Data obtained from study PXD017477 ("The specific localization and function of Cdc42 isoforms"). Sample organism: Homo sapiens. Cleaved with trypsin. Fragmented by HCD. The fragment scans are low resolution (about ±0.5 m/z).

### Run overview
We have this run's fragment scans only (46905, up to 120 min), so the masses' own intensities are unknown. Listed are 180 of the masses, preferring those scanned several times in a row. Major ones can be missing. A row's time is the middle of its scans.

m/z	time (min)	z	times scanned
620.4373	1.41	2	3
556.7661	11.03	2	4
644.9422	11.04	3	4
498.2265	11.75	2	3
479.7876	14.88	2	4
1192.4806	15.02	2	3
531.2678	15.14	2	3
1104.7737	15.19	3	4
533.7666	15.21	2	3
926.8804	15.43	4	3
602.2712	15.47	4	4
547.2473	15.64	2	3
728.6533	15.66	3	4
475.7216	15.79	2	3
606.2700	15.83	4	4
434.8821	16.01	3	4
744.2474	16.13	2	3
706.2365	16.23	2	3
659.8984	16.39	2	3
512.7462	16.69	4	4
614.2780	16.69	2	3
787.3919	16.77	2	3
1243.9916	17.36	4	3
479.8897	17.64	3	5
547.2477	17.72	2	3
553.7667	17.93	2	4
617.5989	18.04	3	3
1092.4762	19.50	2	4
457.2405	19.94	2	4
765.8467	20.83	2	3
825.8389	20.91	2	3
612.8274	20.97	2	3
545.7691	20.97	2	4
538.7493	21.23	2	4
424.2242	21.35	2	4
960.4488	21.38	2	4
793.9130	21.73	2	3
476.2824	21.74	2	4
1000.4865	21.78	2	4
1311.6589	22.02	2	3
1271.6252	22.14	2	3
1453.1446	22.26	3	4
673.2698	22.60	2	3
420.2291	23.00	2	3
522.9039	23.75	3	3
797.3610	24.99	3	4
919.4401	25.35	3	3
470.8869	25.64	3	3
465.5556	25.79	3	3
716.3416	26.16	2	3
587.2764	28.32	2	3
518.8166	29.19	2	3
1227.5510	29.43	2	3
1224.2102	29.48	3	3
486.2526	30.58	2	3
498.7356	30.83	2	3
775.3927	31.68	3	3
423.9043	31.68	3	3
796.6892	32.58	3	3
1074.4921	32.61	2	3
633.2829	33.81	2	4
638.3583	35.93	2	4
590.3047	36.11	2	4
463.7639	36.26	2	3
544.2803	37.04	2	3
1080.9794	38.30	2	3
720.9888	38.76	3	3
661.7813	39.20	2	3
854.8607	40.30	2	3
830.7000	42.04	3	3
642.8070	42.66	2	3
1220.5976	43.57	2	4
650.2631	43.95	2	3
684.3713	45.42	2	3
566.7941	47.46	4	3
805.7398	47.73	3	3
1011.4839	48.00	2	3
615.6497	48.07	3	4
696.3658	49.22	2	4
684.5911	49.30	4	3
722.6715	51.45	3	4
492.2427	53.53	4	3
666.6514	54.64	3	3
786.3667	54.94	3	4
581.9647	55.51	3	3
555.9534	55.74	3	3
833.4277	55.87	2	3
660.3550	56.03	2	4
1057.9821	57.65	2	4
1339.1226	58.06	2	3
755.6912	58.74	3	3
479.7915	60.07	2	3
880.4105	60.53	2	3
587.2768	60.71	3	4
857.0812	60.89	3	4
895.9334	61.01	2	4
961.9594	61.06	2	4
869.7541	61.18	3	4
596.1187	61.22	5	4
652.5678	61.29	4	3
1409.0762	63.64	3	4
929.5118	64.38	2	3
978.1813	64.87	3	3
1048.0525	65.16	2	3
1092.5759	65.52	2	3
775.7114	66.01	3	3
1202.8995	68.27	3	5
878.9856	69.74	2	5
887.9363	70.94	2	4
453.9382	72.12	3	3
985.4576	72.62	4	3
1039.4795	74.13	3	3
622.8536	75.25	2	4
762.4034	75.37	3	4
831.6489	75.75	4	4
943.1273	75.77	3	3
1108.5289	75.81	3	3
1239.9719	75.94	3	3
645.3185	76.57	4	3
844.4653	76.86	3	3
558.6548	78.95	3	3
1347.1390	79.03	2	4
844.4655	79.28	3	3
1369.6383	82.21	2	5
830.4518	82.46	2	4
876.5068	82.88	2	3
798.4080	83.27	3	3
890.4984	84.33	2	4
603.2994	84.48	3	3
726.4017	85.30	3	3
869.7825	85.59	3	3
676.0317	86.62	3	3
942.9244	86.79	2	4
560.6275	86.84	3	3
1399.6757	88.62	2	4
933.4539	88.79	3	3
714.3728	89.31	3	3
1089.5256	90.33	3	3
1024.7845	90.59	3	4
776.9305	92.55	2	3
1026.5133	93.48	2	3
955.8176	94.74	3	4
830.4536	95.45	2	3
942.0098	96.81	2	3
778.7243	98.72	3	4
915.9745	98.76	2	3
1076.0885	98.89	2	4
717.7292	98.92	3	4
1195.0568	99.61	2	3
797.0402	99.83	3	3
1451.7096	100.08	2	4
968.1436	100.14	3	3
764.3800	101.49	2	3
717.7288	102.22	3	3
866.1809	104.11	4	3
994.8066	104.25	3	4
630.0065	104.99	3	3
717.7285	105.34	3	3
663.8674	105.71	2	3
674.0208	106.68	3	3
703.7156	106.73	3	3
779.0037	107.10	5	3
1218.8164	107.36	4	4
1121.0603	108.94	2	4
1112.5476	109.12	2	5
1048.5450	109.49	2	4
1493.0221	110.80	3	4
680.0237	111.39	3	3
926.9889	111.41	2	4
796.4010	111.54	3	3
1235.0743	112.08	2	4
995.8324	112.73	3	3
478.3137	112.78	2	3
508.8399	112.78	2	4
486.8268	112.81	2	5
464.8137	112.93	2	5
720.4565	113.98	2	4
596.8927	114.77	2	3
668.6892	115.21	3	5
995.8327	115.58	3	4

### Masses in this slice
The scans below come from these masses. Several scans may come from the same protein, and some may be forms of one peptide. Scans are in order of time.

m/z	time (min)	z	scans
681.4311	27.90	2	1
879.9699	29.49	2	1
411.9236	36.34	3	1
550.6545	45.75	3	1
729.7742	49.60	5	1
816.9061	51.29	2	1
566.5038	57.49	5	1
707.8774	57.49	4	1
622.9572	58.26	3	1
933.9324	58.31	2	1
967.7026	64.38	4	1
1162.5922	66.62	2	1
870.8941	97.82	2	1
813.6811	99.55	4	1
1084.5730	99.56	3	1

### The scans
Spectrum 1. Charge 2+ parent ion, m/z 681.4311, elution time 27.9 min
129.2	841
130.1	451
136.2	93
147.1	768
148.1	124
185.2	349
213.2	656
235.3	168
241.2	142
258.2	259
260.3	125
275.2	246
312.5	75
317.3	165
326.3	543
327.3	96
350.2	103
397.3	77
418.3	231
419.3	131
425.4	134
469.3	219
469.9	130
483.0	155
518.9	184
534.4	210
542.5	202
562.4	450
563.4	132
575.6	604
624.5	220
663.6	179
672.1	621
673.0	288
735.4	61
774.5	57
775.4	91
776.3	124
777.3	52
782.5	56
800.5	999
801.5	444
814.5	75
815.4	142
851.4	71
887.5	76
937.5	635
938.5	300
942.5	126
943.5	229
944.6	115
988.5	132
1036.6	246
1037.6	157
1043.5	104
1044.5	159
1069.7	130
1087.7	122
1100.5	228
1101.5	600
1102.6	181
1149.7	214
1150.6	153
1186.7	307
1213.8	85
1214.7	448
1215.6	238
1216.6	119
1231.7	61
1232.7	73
Suggested sequence: LVIVHPEVTVKK
Confidence in the match: 0.99
Next best: -
Labelled peaks: 129.2 is y1-H2O | 147.1 is y1 | 185.2 is a2 | 213.2 is b2 | 258.2 is y2-NH3 | 275.2 is y2 | 326.3 is b3 | 397.3 is a4 | 425.4 is b4 | 469.3 is y8++ | 518.9 is y9++ | 534.4 is a5 | 562.4 is b5 | 563.4 is b5 isotope | 575.6 is y10++ | 672.1 is prec-H2O++ | 782.5 is y7-H2O | 800.5 is y7 | 801.5 is y7 isotope | 887.5 is b8 | 937.5 is y8 | 938.5 is y8 isotope | 988.5 is b9 | 1036.6 is y9 | 1037.6 is y9 isotope | 1069.7 is b10-H2O | 1087.7 is b10 | 1149.7 is y10 | 1150.6 is y10 isotope | 1231.7 is y11-NH3

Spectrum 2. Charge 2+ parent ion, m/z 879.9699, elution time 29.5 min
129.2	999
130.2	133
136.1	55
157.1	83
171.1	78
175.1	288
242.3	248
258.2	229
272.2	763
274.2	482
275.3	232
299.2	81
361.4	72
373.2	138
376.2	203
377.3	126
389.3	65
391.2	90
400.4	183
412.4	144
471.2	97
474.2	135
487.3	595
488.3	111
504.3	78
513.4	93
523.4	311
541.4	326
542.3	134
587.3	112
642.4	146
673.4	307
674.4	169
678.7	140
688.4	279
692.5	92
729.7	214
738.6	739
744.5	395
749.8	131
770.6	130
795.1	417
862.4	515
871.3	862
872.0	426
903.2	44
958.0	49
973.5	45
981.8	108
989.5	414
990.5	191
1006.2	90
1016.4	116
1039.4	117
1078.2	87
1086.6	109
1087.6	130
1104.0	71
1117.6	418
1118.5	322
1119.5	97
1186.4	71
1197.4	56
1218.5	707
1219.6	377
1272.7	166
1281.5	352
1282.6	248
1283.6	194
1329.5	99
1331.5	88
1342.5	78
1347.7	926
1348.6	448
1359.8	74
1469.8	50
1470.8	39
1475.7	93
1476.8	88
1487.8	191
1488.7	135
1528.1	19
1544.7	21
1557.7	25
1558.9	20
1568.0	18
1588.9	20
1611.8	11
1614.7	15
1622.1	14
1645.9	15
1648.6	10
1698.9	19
Suggested sequence: LGLKETQNMAWSKPR
Confidence in the match: 0.99
Next best: -
Labelled peaks: 157.1 is y1-H2O | 171.1 is b2 | 175.1 is y1 | 272.2 is y2 | 400.4 is y3 | 412.4 is b4 | 487.3 is y4 | 488.3 is y4 isotope | 513.4 is a5 | 523.4 is b5-H2O | 541.4 is b5 | 542.3 is b5 isotope | 642.4 is b6 | 673.4 is y5 | 738.6 is y12++ | 744.5 is y6 | 770.6 is b7 | 795.1 is y13++ | 871.3 is prec-H2O++ | 989.5 is y8 | 990.5 is y8 isotope | 1086.6 is b10 | 1117.6 is y9 | 1118.5 is y9 isotope | 1218.5 is y10 | 1219.6 is y10 isotope | 1272.7 is b11 | 1347.7 is y11 | 1348.6 is y11 isotope | 1359.8 is b12 | 1469.8 is b13-H2O | 1475.7 is y12 | 1476.8 is y12 isotope | 1487.8 is b13 | 1488.7 is b13 isotope | 1588.9 is y13

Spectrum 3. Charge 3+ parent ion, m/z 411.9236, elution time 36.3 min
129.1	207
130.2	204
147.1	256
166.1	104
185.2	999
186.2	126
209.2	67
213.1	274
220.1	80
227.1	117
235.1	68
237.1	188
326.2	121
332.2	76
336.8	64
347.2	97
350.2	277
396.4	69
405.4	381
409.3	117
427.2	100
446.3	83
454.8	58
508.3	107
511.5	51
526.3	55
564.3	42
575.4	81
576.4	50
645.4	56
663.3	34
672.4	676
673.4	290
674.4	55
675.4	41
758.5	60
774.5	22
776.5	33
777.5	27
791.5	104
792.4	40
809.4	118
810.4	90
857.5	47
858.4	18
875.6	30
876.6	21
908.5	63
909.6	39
Relative to scan 1, the neutral mass is about 128.10 Da lighter. The peaks in common include that scan's b2, b3 and y1. Moved by the same mass, divided by the ion's charge: scan 1's y7 to 672.4 (y6 here), y8 to 809.4 (y7 here), y8++ to 405.4 (y7++ here), y9 to 908.5 (y8 here), y9++ to 454.8 (y8++ here).
Suggested sequence: LVIVHPEVTVK
Confidence in the match: 0.99
Next best: -
Labelled peaks: 129.1 is y1-H2O | 147.1 is y1 | 185.2 is a2 | 213.1 is b2 | 326.2 is b3 | 336.8 is y6++ | 347.2 is y3 | 396.4 is y7-H2O++ | 405.4 is y7++ | 446.3 is y4 | 454.8 is y8++ | 511.5 is y9++ | 575.4 is y5 | 672.4 is y6 | 673.4 is y6 isotope | 791.5 is y7-H2O | 809.4 is y7 | 908.5 is y8 | 909.6 is y8 isotope

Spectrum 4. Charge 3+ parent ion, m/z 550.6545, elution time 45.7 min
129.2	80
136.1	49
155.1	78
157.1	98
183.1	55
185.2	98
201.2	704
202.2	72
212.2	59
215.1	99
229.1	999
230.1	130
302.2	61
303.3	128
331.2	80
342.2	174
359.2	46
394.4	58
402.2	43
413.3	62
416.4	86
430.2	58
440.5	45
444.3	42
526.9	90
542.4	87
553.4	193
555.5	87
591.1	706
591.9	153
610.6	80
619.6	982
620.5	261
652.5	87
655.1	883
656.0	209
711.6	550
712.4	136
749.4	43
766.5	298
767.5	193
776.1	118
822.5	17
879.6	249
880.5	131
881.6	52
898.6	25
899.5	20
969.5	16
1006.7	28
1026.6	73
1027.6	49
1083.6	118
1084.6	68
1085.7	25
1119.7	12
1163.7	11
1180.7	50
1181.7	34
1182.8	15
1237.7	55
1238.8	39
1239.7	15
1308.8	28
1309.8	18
Suggested sequence: VEIAGPGFINVHLRK
Confidence in the match: 0.99
Next best: -
Labelled peaks: 129.2 is y1-H2O | 201.2 is a2 | 229.1 is b2 | 303.3 is y2 | 342.2 is b3 | 394.4 is y10+++ | 413.3 is b4 | 416.4 is y3 | 440.5 is y7++ | 542.4 is y9++ | 553.4 is y4 | 591.1 is y10++ | 619.6 is y11++ | 652.5 is y5 | 655.1 is y12++ | 711.6 is y13++ | 749.4 is y6-NH3 | 766.5 is y6 | 767.5 is y6 isotope | 776.1 is y14++ | 879.6 is y7 | 880.5 is y7 isotope | 1026.6 is y8 | 1027.6 is y8 isotope | 1083.6 is y9 | 1084.6 is y9 isotope | 1180.7 is y10 | 1181.7 is y10 isotope | 1237.7 is y11 | 1238.8 is y11 isotope | 1308.8 is y12 | 1309.8 is y12 isotope

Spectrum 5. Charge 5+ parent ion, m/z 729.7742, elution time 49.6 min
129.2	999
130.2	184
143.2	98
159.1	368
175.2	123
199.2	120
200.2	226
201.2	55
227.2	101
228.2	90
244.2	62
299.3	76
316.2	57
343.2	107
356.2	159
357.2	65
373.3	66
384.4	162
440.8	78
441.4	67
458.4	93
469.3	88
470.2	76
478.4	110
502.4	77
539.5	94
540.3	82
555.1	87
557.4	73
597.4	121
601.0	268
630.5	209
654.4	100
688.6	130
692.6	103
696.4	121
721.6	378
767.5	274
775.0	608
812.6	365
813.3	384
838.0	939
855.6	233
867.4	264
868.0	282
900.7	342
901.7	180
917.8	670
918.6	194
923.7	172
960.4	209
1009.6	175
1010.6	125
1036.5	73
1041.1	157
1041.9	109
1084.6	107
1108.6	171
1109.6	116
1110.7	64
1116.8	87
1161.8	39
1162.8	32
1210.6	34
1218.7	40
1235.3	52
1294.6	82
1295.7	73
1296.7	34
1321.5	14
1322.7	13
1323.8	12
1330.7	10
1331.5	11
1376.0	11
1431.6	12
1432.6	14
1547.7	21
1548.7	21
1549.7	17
Suggested sequence: VAKPEELQWELGGHRDPSPSHWVEIHQEVVR
Confidence in the match: 0.99
Next best: -
Labelled peaks: 143.2 is a2 | 159.1 is W immonium | 175.2 is y1 | 299.3 is b3 | 356.2 is y3-NH3 | 373.3 is y3 | 384.4 is b7++ or y6++ | 440.8 is y7++ | 502.4 is y4 | 555.1 is y9++ | 601.0 is y15+++ | 630.5 is y5 | 654.4 is b6 | 767.5 is y6 or b7 | 775.0 is y20+++ | 812.6 is y21+++ | 855.6 is y22+++ | 900.7 is y15++ | 917.8 is y23+++ | 923.7 is b16++ | 960.4 is y24+++ or b25+++ | 1009.6 is y8 | 1010.6 is y8 isotope | 1041.1 is y26+++ | 1108.6 is y9 | 1109.6 is y9 isotope | 1161.8 is y20++ | 1210.6 is b10 | 1294.6 is y10 | 1295.7 is y10 isotope

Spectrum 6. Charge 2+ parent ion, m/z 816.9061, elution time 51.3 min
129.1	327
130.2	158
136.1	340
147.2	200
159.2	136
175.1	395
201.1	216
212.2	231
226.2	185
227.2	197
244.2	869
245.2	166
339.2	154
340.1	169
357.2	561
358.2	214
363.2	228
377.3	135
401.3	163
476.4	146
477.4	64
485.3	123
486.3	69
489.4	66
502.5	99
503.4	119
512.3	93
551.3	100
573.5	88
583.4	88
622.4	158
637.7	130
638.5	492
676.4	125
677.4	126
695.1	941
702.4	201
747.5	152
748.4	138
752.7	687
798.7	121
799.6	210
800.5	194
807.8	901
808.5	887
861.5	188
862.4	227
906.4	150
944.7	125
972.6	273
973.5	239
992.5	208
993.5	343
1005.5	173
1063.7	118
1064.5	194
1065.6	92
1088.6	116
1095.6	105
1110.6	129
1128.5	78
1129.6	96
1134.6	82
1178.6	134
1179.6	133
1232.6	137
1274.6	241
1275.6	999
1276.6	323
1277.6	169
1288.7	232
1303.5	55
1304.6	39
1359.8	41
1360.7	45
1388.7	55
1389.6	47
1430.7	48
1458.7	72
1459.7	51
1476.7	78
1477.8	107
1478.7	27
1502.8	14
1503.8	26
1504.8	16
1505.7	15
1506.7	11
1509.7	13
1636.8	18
Suggested sequence: EDRQVVSELAECVR
Confidence in the match: 0.90
Next best: -
Labelled peaks: 175.1 is y1 | 227.2 is b2-H2O | 377.3 is y3 | 401.3 is b3 | 503.4 is y9++ | 512.3 is b4-NH3 | 695.1 is y12++ | 752.7 is y13++ | 807.8 is prec-H2O++ | 906.4 is y8 | 1005.5 is y9 | 1110.6 is b10-NH3 | 1232.6 is y11 | 1359.8 is b12 | 1388.7 is y12 | 1389.6 is y12 isotope | 1430.7 is a13 | 1458.7 is b13 | 1459.7 is b13 isotope | 1503.8 is y13 | 1504.8 is y13 isotope

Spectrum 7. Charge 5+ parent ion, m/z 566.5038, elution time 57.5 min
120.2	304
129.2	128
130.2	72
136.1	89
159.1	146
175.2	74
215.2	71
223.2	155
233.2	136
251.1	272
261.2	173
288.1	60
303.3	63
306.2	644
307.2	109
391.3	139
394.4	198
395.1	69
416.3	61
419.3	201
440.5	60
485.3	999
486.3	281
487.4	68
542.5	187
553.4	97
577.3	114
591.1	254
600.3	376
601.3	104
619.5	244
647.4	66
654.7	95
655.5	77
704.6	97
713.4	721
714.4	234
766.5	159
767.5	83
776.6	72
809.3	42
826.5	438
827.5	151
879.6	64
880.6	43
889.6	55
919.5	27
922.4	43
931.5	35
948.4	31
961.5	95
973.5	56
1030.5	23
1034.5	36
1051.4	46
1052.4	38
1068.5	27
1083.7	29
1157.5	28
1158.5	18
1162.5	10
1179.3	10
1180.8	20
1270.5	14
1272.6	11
Compared with scan 4, this peptide measures about 1178.54 Da heavier. The peaks in common include that scan's y7, y7++, y9, y9++, y10, y10++, y11++ and y12++.
Suggested sequence: HLPDNECIEKVEIAGPGFINVHLRK
Confidence in the match: 0.90
Next best: -
Labelled peaks: 120.2 is F immonium | 129.2 is y1-H2O | 223.2 is a2 | 233.2 is b2-H2O | 251.1 is b2 | 303.3 is y2 | 416.3 is y3 | 440.5 is y7++ | 542.5 is y9++ | 553.4 is y4 | 577.3 is b5 | 591.1 is y10++ | 619.5 is y11++ | 654.7 is y12++ | 704.6 is b12++ | 766.5 is y6 | 767.5 is y6 isotope | 809.3 is b7 | 879.6 is y7 | 880.6 is y7 isotope | 889.6 is y16++ | 922.4 is b8 | 1034.5 is b9-NH3 | 1051.4 is b9 | 1052.4 is b9 isotope | 1083.7 is y9 | 1180.8 is y10

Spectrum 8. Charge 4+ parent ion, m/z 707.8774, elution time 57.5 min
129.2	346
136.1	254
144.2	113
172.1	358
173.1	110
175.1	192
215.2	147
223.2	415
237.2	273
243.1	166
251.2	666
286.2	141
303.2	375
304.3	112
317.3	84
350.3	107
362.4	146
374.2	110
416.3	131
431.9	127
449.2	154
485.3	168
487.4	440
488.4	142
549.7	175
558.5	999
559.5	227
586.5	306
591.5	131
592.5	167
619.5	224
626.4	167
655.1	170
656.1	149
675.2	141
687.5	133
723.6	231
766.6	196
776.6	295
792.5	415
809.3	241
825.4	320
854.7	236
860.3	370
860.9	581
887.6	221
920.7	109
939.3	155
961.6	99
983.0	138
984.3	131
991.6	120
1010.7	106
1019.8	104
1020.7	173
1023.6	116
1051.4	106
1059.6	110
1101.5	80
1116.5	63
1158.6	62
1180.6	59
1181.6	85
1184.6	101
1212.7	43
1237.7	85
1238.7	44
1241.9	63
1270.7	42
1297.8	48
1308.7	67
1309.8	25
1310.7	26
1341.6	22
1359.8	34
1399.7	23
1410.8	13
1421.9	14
The same neutral mass as scan 7, at another charge and at about the same time. The peaks in common include that scan's b7, b9, y2, y3, y6, y10, y11++ and y12++.
Suggested sequence: HLPDNECIEKVEIAGPGFINVHLRK
Confidence in the match: 0.90
Next best: -
Labelled peaks: 129.2 is y1-H2O | 223.2 is a2 | 251.2 is b2 | 286.2 is y2-NH3 | 303.2 is y2 | 416.3 is y3 | 619.5 is y11++ | 655.1 is y12++ | 766.6 is y6 | 809.3 is b7 | 860.3 is y23+++ | 1010.7 is y18++ | 1051.4 is b9 | 1180.6 is y10 | 1237.7 is y11 | 1238.7 is y11 isotope | 1308.7 is y12 | 1309.8 is y12 isotope | 1341.6 is b24++ | 1421.9 is y13

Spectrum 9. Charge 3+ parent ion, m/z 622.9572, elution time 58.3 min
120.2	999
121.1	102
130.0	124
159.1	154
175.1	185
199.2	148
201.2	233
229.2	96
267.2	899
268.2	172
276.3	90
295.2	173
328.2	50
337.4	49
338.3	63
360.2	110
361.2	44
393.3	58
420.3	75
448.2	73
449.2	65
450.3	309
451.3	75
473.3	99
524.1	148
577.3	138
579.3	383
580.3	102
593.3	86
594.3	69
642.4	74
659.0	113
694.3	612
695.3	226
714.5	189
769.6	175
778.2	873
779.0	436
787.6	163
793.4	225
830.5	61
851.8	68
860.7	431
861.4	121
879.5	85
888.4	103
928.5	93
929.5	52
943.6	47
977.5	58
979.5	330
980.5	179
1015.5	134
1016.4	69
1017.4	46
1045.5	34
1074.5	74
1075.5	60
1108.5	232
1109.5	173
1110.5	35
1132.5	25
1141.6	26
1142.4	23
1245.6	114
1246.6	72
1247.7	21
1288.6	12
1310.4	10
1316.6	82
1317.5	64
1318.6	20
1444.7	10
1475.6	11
Suggested sequence: FFQQAHEWVDEGFAR
Confidence in the match: 0.99
Next best: -
Labelled peaks: 120.2 is F immonium | 159.1 is W immonium | 175.1 is y1 | 229.2 is y2-NH3 | 267.2 is a2 | 276.3 is b4++ | 295.2 is b2 | 393.3 is y3 | 450.3 is y4 | 451.3 is y4 isotope | 579.3 is y5 | 580.3 is y5 isotope | 659.0 is y11++ | 694.3 is y6 | 695.3 is y6 isotope | 793.4 is y7 | 860.7 is y14++ | 888.4 is b7 | 979.5 is y8 | 980.5 is y8 isotope | 1074.5 is b8 | 1075.5 is b8 isotope | 1108.5 is y9 | 1109.5 is y9 isotope | 1245.6 is y10 | 1246.6 is y10 isotope | 1288.6 is b10 | 1316.6 is y11 | 1317.5 is y11 isotope | 1444.7 is y12

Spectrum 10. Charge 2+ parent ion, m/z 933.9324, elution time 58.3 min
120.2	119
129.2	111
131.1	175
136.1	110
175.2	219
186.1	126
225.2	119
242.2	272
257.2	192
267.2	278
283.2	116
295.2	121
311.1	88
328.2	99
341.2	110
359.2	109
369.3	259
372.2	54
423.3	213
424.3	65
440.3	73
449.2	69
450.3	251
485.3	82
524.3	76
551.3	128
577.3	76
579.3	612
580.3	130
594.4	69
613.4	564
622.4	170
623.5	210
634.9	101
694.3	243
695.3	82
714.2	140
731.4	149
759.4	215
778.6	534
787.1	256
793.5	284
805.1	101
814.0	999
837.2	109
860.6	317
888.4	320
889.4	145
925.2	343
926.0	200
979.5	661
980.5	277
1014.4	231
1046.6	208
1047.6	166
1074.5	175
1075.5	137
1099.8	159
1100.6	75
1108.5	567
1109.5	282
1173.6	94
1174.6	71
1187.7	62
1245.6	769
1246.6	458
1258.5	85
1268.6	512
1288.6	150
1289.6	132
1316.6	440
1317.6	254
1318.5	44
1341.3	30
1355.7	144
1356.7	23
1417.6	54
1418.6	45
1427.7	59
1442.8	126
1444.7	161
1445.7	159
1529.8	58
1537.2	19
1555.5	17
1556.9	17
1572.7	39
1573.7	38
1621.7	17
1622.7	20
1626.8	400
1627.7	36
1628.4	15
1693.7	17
Same neutral mass as scan 9, at another charge and at about the same time. The peaks in common include scan 9's y6, y7, y8, y9, y10, y11, y12 and y14++.
Suggested sequence: FFQQAHEWVDEGFAR
Confidence in the match: 0.99
Next best: -
Labelled peaks: 175.2 is y1 | 267.2 is a2 | 295.2 is b2 | 423.3 is b3 | 424.3 is b3 isotope | 450.3 is y4 | 551.3 is b4 | 579.3 is y5 | 580.3 is y5 isotope | 594.4 is a5 | 622.4 is b5 | 623.5 is y10++ | 694.3 is y6 | 695.3 is y6 isotope | 731.4 is a6 | 759.4 is b6 | 787.1 is y13++ | 793.5 is y7 | 860.6 is y14++ | 888.4 is b7 | 889.4 is b7 isotope | 925.2 is prec-H2O++ | 979.5 is y8 | 980.5 is y8 isotope | 1074.5 is b8 | 1075.5 is b8 isotope | 1108.5 is y9 | 1109.5 is y9 isotope | 1173.6 is b9 | 1174.6 is b9 isotope | 1245.6 is y10 | 1246.6 is y10 isotope | 1288.6 is b10 | 1289.6 is b10 isotope | 1316.6 is y11 | 1317.6 is y11 isotope | 1417.6 is b11 | 1418.6 is b11 isotope | 1427.7 is y12-NH3 | 1444.7 is y12 | 1445.7 is y12 isotope | 1572.7 is y13 | 1573.7 is y13 isotope | 1621.7 is b13 | 1622.7 is b13 isotope

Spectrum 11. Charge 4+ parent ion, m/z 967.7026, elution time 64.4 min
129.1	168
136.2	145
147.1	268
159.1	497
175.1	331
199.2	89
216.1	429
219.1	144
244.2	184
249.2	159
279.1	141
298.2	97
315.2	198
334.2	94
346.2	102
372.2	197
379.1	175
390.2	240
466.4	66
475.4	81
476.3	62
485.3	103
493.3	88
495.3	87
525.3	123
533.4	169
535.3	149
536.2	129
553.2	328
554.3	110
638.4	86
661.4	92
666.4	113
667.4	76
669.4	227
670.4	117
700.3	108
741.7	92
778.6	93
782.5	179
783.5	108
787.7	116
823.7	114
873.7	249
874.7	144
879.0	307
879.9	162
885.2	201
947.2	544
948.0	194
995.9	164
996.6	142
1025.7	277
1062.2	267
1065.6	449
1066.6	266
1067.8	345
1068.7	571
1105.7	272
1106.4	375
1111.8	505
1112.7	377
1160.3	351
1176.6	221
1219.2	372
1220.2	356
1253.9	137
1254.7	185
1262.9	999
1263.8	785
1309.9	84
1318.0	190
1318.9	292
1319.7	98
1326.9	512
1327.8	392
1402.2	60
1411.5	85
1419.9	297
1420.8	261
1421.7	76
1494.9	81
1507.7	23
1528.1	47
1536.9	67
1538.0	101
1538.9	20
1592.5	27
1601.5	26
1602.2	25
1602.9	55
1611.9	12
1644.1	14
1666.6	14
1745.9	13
Suggested sequence: SSSQYIESFWQSSQSQNFTAHDKQPSVLSSGYQK at M+1
Confidence in the match: 0.80
Next best: -
Labelled peaks: 129.1 is y1-H2O | 136.2 is Y immonium | 147.1 is y1 | 159.1 is W immonium | 175.1 is b2 | 244.2 is b3-H2O | 372.2 is b4-H2O | 390.2 is b4 | 495.3 is y4 | 525.3 is a5 | 533.4 is y10++ | 535.3 is b5-H2O | 553.2 is b5 | 554.3 is b5 isotope | 638.4 is a6 | 661.4 is y12++ | 666.4 is b6 | 669.4 is y6 | 670.4 is y6 isotope | 741.7 is y20+++ | 782.5 is y7 | 783.5 is y7 isotope | 787.7 is y14++ | 873.7 is y16++ | 947.2 is y17++ | 1065.6 is y10 | 1066.6 is y10 isotope | 1067.8 is y19++ or y28+++ | 1105.7 is y29+++ | 1111.8 is y20++ | 1160.3 is y30+++ | 1176.6 is y11-NH3 | 1219.2 is y22++ | 1262.9 is y23++ | 1326.9 is y24++ | 1419.9 is y25++ | 1536.9 is y27++ | 1592.5 is y28-H2O++ | 1601.5 is y28++ | 1745.9 is y16

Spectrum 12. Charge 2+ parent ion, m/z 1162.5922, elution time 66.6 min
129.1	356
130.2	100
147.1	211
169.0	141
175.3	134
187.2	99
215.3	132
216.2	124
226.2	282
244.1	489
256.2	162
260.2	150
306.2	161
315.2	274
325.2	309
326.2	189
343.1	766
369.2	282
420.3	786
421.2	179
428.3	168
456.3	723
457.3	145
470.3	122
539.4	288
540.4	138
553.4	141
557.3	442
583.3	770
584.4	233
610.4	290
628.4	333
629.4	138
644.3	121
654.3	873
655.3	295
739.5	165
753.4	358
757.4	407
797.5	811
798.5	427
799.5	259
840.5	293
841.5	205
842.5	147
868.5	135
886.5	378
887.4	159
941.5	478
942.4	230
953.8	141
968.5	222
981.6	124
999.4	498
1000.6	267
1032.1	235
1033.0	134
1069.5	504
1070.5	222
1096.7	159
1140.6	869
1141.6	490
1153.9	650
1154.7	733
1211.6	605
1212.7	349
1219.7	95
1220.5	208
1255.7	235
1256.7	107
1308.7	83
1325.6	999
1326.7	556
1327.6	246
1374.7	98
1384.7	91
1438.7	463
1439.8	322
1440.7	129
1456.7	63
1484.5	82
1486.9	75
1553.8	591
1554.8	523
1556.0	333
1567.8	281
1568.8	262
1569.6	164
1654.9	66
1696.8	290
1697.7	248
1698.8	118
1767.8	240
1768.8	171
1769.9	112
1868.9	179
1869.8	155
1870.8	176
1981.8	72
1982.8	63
Suggested sequence: DKVLTAEELNAAQTSVAYGCIK
Confidence in the match: 0.90
Next best: -
Labelled peaks: 129.1 is y1-H2O | 147.1 is y1 | 226.2 is b2-H2O | 244.1 is b2 | 260.2 is y2 | 315.2 is a3 | 325.2 is b3-H2O | 343.1 is b3 | 420.3 is y4 | 421.2 is y4 isotope | 428.3 is a4 | 456.3 is b4 | 457.3 is b4 isotope | 539.4 is b5-H2O | 557.3 is b5 | 583.3 is y5 | 584.4 is y5 isotope | 610.4 is b6-H2O | 628.4 is b6 | 629.4 is b6 isotope | 654.3 is y6 | 655.3 is y6 isotope | 739.5 is b7-H2O | 753.4 is y7 | 757.4 is b7 | 840.5 is y8 | 841.5 is y8 isotope | 868.5 is b8-H2O | 886.5 is b8 | 887.4 is b8 isotope | 941.5 is y9 | 942.4 is y9 isotope | 981.6 is b19++ or b9-H2O | 999.4 is b9 | 1000.6 is b9 isotope | 1069.5 is y10 | 1070.5 is y10 isotope | 1140.6 is y11 | 1141.6 is y11 isotope | 1153.9 is prec-H2O++ | 1211.6 is y12 | 1212.7 is y12 isotope | 1255.7 is b12 | 1256.7 is b12 isotope | 1308.7 is y13-NH3 | 1325.6 is y13 | 1326.7 is y13 isotope | 1438.7 is y14 | 1439.8 is y14 isotope | 1456.7 is a14 | 1553.8 is b15-H2O | 1554.8 is b15-H2O isotope | 1567.8 is y15 | 1568.8 is y15 isotope | 1696.8 is y16 | 1697.7 is y16 isotope | 1767.8 is y17 | 1768.8 is y17 isotope | 1868.9 is y18 | 1869.8 is y18 isotope | 1981.8 is y19 | 1982.8 is y19 isotope

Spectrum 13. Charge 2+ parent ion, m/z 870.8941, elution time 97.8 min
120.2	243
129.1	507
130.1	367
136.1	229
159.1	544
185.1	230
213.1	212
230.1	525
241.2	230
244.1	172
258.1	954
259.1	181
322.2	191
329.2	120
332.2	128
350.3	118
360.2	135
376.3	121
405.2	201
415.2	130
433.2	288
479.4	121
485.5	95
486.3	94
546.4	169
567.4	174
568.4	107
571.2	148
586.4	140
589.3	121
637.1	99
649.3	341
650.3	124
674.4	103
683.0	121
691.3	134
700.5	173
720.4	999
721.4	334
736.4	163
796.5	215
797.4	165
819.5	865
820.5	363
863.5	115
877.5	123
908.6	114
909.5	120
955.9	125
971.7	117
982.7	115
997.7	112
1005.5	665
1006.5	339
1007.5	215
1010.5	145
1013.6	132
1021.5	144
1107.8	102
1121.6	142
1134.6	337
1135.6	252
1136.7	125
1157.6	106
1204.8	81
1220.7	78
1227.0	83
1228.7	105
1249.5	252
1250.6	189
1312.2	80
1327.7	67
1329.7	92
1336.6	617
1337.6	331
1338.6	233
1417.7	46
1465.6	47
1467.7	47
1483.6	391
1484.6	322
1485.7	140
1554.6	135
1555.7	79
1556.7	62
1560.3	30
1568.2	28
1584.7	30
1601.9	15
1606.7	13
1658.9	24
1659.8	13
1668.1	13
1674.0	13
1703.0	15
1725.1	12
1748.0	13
Suggested sequence: WAFSDEWVACLGSNR
Confidence in the match: 0.90
Next best: -
Labelled peaks: 120.2 is F immonium | 230.1 is a2 | 258.1 is b2 | 376.3 is y3 | 405.2 is b3 | 415.2 is y4-H2O | 433.2 is y4 | 546.4 is y5 | 589.3 is b5-H2O | 649.3 is y6 | 650.3 is y6 isotope | 720.4 is y7 | 721.4 is y7 isotope | 736.4 is b6 | 819.5 is y8 | 820.5 is y8 isotope | 1005.5 is y9 | 1006.5 is y9 isotope | 1021.5 is b8 | 1134.6 is y10 | 1135.6 is y10 isotope | 1249.5 is y11 | 1250.6 is y11 isotope | 1336.6 is y12 | 1337.6 is y12 isotope | 1465.6 is y13-H2O | 1483.6 is y13 | 1484.6 is y13 isotope | 1554.6 is y14 | 1555.7 is y14 isotope

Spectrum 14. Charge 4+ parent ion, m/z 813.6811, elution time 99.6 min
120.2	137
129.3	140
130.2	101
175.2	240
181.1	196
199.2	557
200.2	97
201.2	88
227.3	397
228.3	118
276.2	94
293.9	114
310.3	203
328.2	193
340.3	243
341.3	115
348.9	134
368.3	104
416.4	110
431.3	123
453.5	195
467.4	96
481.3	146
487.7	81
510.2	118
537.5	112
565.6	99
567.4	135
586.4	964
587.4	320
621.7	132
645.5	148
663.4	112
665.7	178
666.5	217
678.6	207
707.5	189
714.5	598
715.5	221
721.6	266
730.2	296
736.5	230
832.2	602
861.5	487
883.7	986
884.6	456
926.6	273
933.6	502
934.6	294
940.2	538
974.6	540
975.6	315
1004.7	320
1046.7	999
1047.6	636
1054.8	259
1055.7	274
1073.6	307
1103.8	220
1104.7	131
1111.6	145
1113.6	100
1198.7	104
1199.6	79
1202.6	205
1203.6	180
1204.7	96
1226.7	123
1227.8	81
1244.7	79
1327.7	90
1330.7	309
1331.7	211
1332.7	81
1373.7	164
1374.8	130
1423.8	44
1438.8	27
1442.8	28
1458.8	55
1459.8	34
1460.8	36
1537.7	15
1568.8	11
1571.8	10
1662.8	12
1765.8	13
Suggested sequence: LLILIHDDLPTELCGFQGAEVLSENDLKR
Confidence in the match: 0.90
Next best: -
Labelled peaks: 120.2 is F immonium | 175.2 is y1 | 199.2 is a2 | 227.3 is b2 or b4++ | 340.3 is b3 | 416.4 is y3 | 431.3 is y7++ | 453.5 is b4 | 467.4 is b8++ | 487.7 is y8++ | 537.5 is y9++ | 645.5 is y5 | 730.2 is y13++ or y20-H2O+++ | 736.5 is y20+++ | 832.2 is y15++ | 861.5 is y7 | 883.7 is y16++ | 933.6 is b8 | 934.6 is b8 isotope | 940.2 is y17++ | 974.6 is y8 | 975.6 is y8 isotope | 1004.7 is y18++ | 1046.7 is b9 | 1047.6 is b9 isotope | 1073.6 is y9 | 1103.8 is y20++ | 1202.6 is y10 | 1203.6 is y10 isotope | 1226.7 is b11-H2O | 1227.8 is b11-H2O isotope | 1244.7 is b11 | 1330.7 is y12 | 1331.7 is y12 isotope | 1373.7 is b12 | 1374.8 is b12 isotope | 1458.8 is y13 | 1459.8 is y13 isotope | 1662.8 is y15 | 1765.8 is y16

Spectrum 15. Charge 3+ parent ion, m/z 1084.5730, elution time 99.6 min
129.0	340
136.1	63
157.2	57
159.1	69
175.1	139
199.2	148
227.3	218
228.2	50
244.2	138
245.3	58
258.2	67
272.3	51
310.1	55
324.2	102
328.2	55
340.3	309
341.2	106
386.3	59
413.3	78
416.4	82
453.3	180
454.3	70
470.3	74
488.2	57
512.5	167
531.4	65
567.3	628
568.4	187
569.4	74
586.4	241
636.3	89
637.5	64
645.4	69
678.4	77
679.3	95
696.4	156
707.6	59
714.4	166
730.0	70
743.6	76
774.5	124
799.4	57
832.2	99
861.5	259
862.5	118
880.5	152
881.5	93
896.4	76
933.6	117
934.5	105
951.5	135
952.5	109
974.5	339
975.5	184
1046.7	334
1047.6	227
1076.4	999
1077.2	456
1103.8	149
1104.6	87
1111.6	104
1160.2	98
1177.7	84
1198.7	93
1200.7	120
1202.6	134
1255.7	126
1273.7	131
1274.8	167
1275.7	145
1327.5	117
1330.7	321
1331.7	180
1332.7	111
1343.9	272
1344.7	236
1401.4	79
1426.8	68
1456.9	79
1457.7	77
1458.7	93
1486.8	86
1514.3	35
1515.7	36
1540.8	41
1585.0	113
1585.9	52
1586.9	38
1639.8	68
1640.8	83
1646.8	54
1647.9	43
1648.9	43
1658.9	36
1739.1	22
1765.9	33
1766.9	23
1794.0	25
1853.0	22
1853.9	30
Same neutral mass as scan 14, at another charge and at about the same time. Shared peaks include scan 14's y7, y8, y10, y12, y13, y15++, y16 and y20++.
Suggested sequence: LLILIHDDLPTELCGFQGAEVLSENDLKR
Confidence in the match: 0.90
Next best: -
Labelled peaks: 157.2 is y1-H2O | 175.1 is y1 | 199.2 is a2 | 227.3 is b2 | 340.3 is b3 | 416.4 is y3 | 453.3 is b4 | 454.3 is b4 isotope | 531.4 is y4 | 645.4 is y5 | 774.5 is y6 | 832.2 is y15++ | 861.5 is y7 | 862.5 is y7 isotope | 933.6 is b8 | 974.5 is y8 | 975.5 is y8 isotope | 1046.7 is b9 | 1047.6 is b9 isotope | 1103.8 is y20++ | 1160.2 is y21++ | 1202.6 is y10 | 1255.7 is y11-H2O | 1273.7 is y11 | 1330.7 is y12 | 1331.7 is y12 isotope | 1343.9 is y24++ | 1456.9 is y26++ | 1458.7 is y13 | 1486.8 is b13 | 1646.8 is b15 | 1647.9 is b15 isotope | 1765.9 is y16 | 1766.9 is y16 isotope | 1794.0 is b16

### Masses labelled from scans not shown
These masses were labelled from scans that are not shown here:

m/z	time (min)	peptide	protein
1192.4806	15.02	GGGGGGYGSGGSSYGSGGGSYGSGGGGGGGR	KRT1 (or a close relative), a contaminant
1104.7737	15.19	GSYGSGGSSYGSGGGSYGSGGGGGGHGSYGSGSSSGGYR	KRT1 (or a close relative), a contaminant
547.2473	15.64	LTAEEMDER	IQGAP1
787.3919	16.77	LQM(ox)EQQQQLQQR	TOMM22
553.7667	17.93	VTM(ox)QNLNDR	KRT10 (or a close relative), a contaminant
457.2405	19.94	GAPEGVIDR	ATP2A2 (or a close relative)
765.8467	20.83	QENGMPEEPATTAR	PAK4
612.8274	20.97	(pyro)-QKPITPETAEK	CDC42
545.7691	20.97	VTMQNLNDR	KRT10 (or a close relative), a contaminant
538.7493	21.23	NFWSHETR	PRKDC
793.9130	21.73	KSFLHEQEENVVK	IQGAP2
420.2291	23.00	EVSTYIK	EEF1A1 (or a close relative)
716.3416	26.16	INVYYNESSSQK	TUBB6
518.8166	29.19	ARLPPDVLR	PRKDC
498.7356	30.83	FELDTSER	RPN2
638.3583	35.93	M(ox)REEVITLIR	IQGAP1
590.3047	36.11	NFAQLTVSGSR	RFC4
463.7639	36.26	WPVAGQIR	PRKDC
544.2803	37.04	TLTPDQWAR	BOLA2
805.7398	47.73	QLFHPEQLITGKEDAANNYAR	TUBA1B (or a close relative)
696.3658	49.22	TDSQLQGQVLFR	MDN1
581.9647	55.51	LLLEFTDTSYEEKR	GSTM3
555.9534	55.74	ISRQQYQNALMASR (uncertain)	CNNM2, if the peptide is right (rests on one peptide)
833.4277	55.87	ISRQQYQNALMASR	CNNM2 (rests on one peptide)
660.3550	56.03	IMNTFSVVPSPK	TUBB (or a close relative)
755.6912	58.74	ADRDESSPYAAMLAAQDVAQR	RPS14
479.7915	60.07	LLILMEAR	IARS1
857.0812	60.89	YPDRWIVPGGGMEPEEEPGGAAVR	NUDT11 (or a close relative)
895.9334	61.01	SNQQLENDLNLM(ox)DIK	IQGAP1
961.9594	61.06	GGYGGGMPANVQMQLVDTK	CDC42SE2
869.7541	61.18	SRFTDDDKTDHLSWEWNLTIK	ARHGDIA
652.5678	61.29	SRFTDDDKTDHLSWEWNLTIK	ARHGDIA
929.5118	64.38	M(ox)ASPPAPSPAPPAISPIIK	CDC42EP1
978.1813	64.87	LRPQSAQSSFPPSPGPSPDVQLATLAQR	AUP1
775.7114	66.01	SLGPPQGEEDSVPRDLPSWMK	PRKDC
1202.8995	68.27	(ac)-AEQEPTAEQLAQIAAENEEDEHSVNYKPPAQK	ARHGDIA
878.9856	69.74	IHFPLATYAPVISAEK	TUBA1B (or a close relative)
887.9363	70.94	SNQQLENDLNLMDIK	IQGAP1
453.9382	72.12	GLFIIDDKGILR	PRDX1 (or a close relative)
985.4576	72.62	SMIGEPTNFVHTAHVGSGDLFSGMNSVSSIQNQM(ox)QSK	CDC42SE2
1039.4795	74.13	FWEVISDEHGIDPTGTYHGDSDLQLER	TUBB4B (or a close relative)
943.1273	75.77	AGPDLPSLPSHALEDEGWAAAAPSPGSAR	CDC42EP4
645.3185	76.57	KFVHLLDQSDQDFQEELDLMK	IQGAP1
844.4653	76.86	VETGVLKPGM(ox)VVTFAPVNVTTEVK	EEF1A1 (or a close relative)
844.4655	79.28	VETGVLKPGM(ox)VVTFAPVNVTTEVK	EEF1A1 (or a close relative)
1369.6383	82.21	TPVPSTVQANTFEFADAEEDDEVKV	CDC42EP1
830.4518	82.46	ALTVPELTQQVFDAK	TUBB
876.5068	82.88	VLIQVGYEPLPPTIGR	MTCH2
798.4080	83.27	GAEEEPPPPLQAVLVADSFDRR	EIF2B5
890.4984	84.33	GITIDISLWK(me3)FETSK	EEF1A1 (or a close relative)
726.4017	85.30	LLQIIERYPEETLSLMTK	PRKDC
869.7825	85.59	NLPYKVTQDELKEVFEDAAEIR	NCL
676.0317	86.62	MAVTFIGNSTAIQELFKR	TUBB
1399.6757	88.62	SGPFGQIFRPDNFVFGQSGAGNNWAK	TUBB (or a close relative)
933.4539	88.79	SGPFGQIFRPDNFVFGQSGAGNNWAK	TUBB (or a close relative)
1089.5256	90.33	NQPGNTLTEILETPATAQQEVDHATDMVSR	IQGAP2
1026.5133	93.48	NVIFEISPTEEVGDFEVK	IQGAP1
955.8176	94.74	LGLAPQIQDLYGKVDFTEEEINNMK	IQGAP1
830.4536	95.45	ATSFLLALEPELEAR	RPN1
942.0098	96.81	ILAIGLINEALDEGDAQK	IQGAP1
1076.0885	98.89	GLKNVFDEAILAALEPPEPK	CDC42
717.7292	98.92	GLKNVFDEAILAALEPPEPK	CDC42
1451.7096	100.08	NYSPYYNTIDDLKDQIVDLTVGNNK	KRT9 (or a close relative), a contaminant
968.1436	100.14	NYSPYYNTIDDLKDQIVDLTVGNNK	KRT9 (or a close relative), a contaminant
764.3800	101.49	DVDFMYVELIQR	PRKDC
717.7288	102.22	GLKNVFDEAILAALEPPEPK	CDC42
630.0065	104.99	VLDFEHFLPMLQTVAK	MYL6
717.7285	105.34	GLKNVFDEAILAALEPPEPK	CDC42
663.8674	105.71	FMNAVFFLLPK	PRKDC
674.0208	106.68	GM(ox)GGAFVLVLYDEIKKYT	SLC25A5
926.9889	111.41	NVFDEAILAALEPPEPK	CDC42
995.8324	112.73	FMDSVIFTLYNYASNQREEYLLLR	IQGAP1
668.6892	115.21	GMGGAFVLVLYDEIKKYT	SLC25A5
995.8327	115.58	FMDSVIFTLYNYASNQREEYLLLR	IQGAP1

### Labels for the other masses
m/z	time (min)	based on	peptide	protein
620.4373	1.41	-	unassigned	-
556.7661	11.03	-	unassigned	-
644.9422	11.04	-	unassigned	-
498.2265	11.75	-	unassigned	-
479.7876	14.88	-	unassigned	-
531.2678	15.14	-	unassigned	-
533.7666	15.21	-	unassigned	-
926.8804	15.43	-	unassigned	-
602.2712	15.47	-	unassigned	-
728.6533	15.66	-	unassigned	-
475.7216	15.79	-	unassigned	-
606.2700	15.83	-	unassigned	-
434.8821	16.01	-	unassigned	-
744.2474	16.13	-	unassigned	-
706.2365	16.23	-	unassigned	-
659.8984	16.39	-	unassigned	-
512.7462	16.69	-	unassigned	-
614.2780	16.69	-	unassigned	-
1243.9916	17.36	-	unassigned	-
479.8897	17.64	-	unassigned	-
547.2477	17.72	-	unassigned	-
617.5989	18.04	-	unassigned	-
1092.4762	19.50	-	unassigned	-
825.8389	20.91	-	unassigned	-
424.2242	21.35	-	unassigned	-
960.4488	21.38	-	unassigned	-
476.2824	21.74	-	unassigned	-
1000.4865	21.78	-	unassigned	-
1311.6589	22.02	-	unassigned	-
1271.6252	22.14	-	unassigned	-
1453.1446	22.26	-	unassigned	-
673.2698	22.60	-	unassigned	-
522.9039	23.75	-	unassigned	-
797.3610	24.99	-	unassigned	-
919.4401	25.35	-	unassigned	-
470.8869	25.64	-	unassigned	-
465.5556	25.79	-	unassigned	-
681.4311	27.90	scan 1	LVIVHPEVTVKK	GEMIN4
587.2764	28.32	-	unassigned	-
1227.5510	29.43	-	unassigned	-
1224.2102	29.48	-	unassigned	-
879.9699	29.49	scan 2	LGLKETQNMAWSKPR	TIMM23
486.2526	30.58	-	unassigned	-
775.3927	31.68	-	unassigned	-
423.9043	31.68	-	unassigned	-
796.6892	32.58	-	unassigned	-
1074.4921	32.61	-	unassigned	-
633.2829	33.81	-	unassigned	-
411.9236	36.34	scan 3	LVIVHPEVTVK	GEMIN4
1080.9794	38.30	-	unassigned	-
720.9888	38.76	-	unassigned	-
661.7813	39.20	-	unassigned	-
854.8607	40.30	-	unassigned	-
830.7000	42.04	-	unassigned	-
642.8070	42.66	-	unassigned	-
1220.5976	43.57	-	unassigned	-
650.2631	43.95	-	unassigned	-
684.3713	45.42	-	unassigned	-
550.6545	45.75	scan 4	VEIAGPGFINVHLRK	RARS1
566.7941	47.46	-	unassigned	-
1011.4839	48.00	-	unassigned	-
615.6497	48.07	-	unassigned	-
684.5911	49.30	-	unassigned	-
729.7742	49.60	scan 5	VAKPEELQWELGGHRDPSPSHWVEIHQEVVR	ARHGEF40
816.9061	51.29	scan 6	EDRQVVSELAECVR	GEMIN4
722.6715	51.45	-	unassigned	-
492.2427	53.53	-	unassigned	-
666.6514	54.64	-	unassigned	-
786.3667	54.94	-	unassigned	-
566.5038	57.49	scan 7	HLPDNECIEKVEIAGPGFINVHLRK	RARS1
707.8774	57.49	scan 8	HLPDNECIEKVEIAGPGFINVHLRK	RARS1
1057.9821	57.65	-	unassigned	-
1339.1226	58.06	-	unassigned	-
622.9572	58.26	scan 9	FFQQAHEWVDEGFAR	ARHGEF40
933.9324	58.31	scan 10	FFQQAHEWVDEGFAR	ARHGEF40
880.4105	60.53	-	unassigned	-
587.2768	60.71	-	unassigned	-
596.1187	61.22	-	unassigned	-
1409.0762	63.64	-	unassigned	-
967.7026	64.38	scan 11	SSSQYIESFWQSSQSQNFTAHDKQPSVLSSGYQK at M+1 (uncertain)	TOR1AIP1, if the peptide is right
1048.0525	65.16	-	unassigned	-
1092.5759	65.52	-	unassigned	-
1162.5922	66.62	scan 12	DKVLTAEELNAAQTSVAYGCIK	RARS1
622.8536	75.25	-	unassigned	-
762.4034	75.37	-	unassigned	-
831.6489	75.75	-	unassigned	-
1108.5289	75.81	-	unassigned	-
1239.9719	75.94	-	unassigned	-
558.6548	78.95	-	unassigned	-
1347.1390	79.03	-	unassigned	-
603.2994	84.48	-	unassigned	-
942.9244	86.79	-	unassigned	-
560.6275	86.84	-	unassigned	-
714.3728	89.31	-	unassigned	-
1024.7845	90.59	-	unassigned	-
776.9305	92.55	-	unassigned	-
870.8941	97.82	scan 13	WAFSDEWVACLGSNR	GEMIN4
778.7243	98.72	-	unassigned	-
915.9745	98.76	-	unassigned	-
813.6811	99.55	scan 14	LLILIHDDLPTELCGFQGAEVLSENDLKR	ARHGEF40
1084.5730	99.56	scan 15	LLILIHDDLPTELCGFQGAEVLSENDLKR	ARHGEF40
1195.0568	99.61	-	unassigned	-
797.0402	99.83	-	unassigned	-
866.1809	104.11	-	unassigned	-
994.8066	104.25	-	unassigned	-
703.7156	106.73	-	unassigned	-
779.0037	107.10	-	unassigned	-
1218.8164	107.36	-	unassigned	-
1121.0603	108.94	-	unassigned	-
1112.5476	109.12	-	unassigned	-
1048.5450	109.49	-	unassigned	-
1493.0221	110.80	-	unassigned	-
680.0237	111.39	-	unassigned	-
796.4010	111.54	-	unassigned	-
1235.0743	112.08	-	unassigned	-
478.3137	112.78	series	likely a PEG-type polymer or detergent, in a series with steps of C2H4O	-
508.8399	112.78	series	likely a PEG-type polymer or detergent, in a series with steps of C2H4O	-
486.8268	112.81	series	likely a PEG-type polymer or detergent, in a series with steps of C2H4O	-
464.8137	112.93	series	likely a PEG-type polymer or detergent, in a series with steps of C2H4O	-
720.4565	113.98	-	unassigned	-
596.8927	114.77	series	likely a PEG-type polymer or detergent, in a series with steps of C2H4O	-

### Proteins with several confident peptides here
- Scans 1, 3, 6 and 13: 4 peptides of Gem-associated protein 4 (GEMIN4, P57678). These scans cover residues 371-384, 431-445 and 552-563 of its 1058 residues.
- Scans 4, 7, 8 and 12: 3 peptides of Arginine--tRNA ligase, cytoplasmic (RARS1, P54136). These scans cover residues 144-168 and 483-504 of its 660 residues.
- Scans 5, 9, 10, 14 and 15: 3 peptides of Rho guanine nucleotide exchange factor 40 (ARHGEF40, Q8TER5). These scans cover residues 623-682 and 877-891 of its 1519 residues.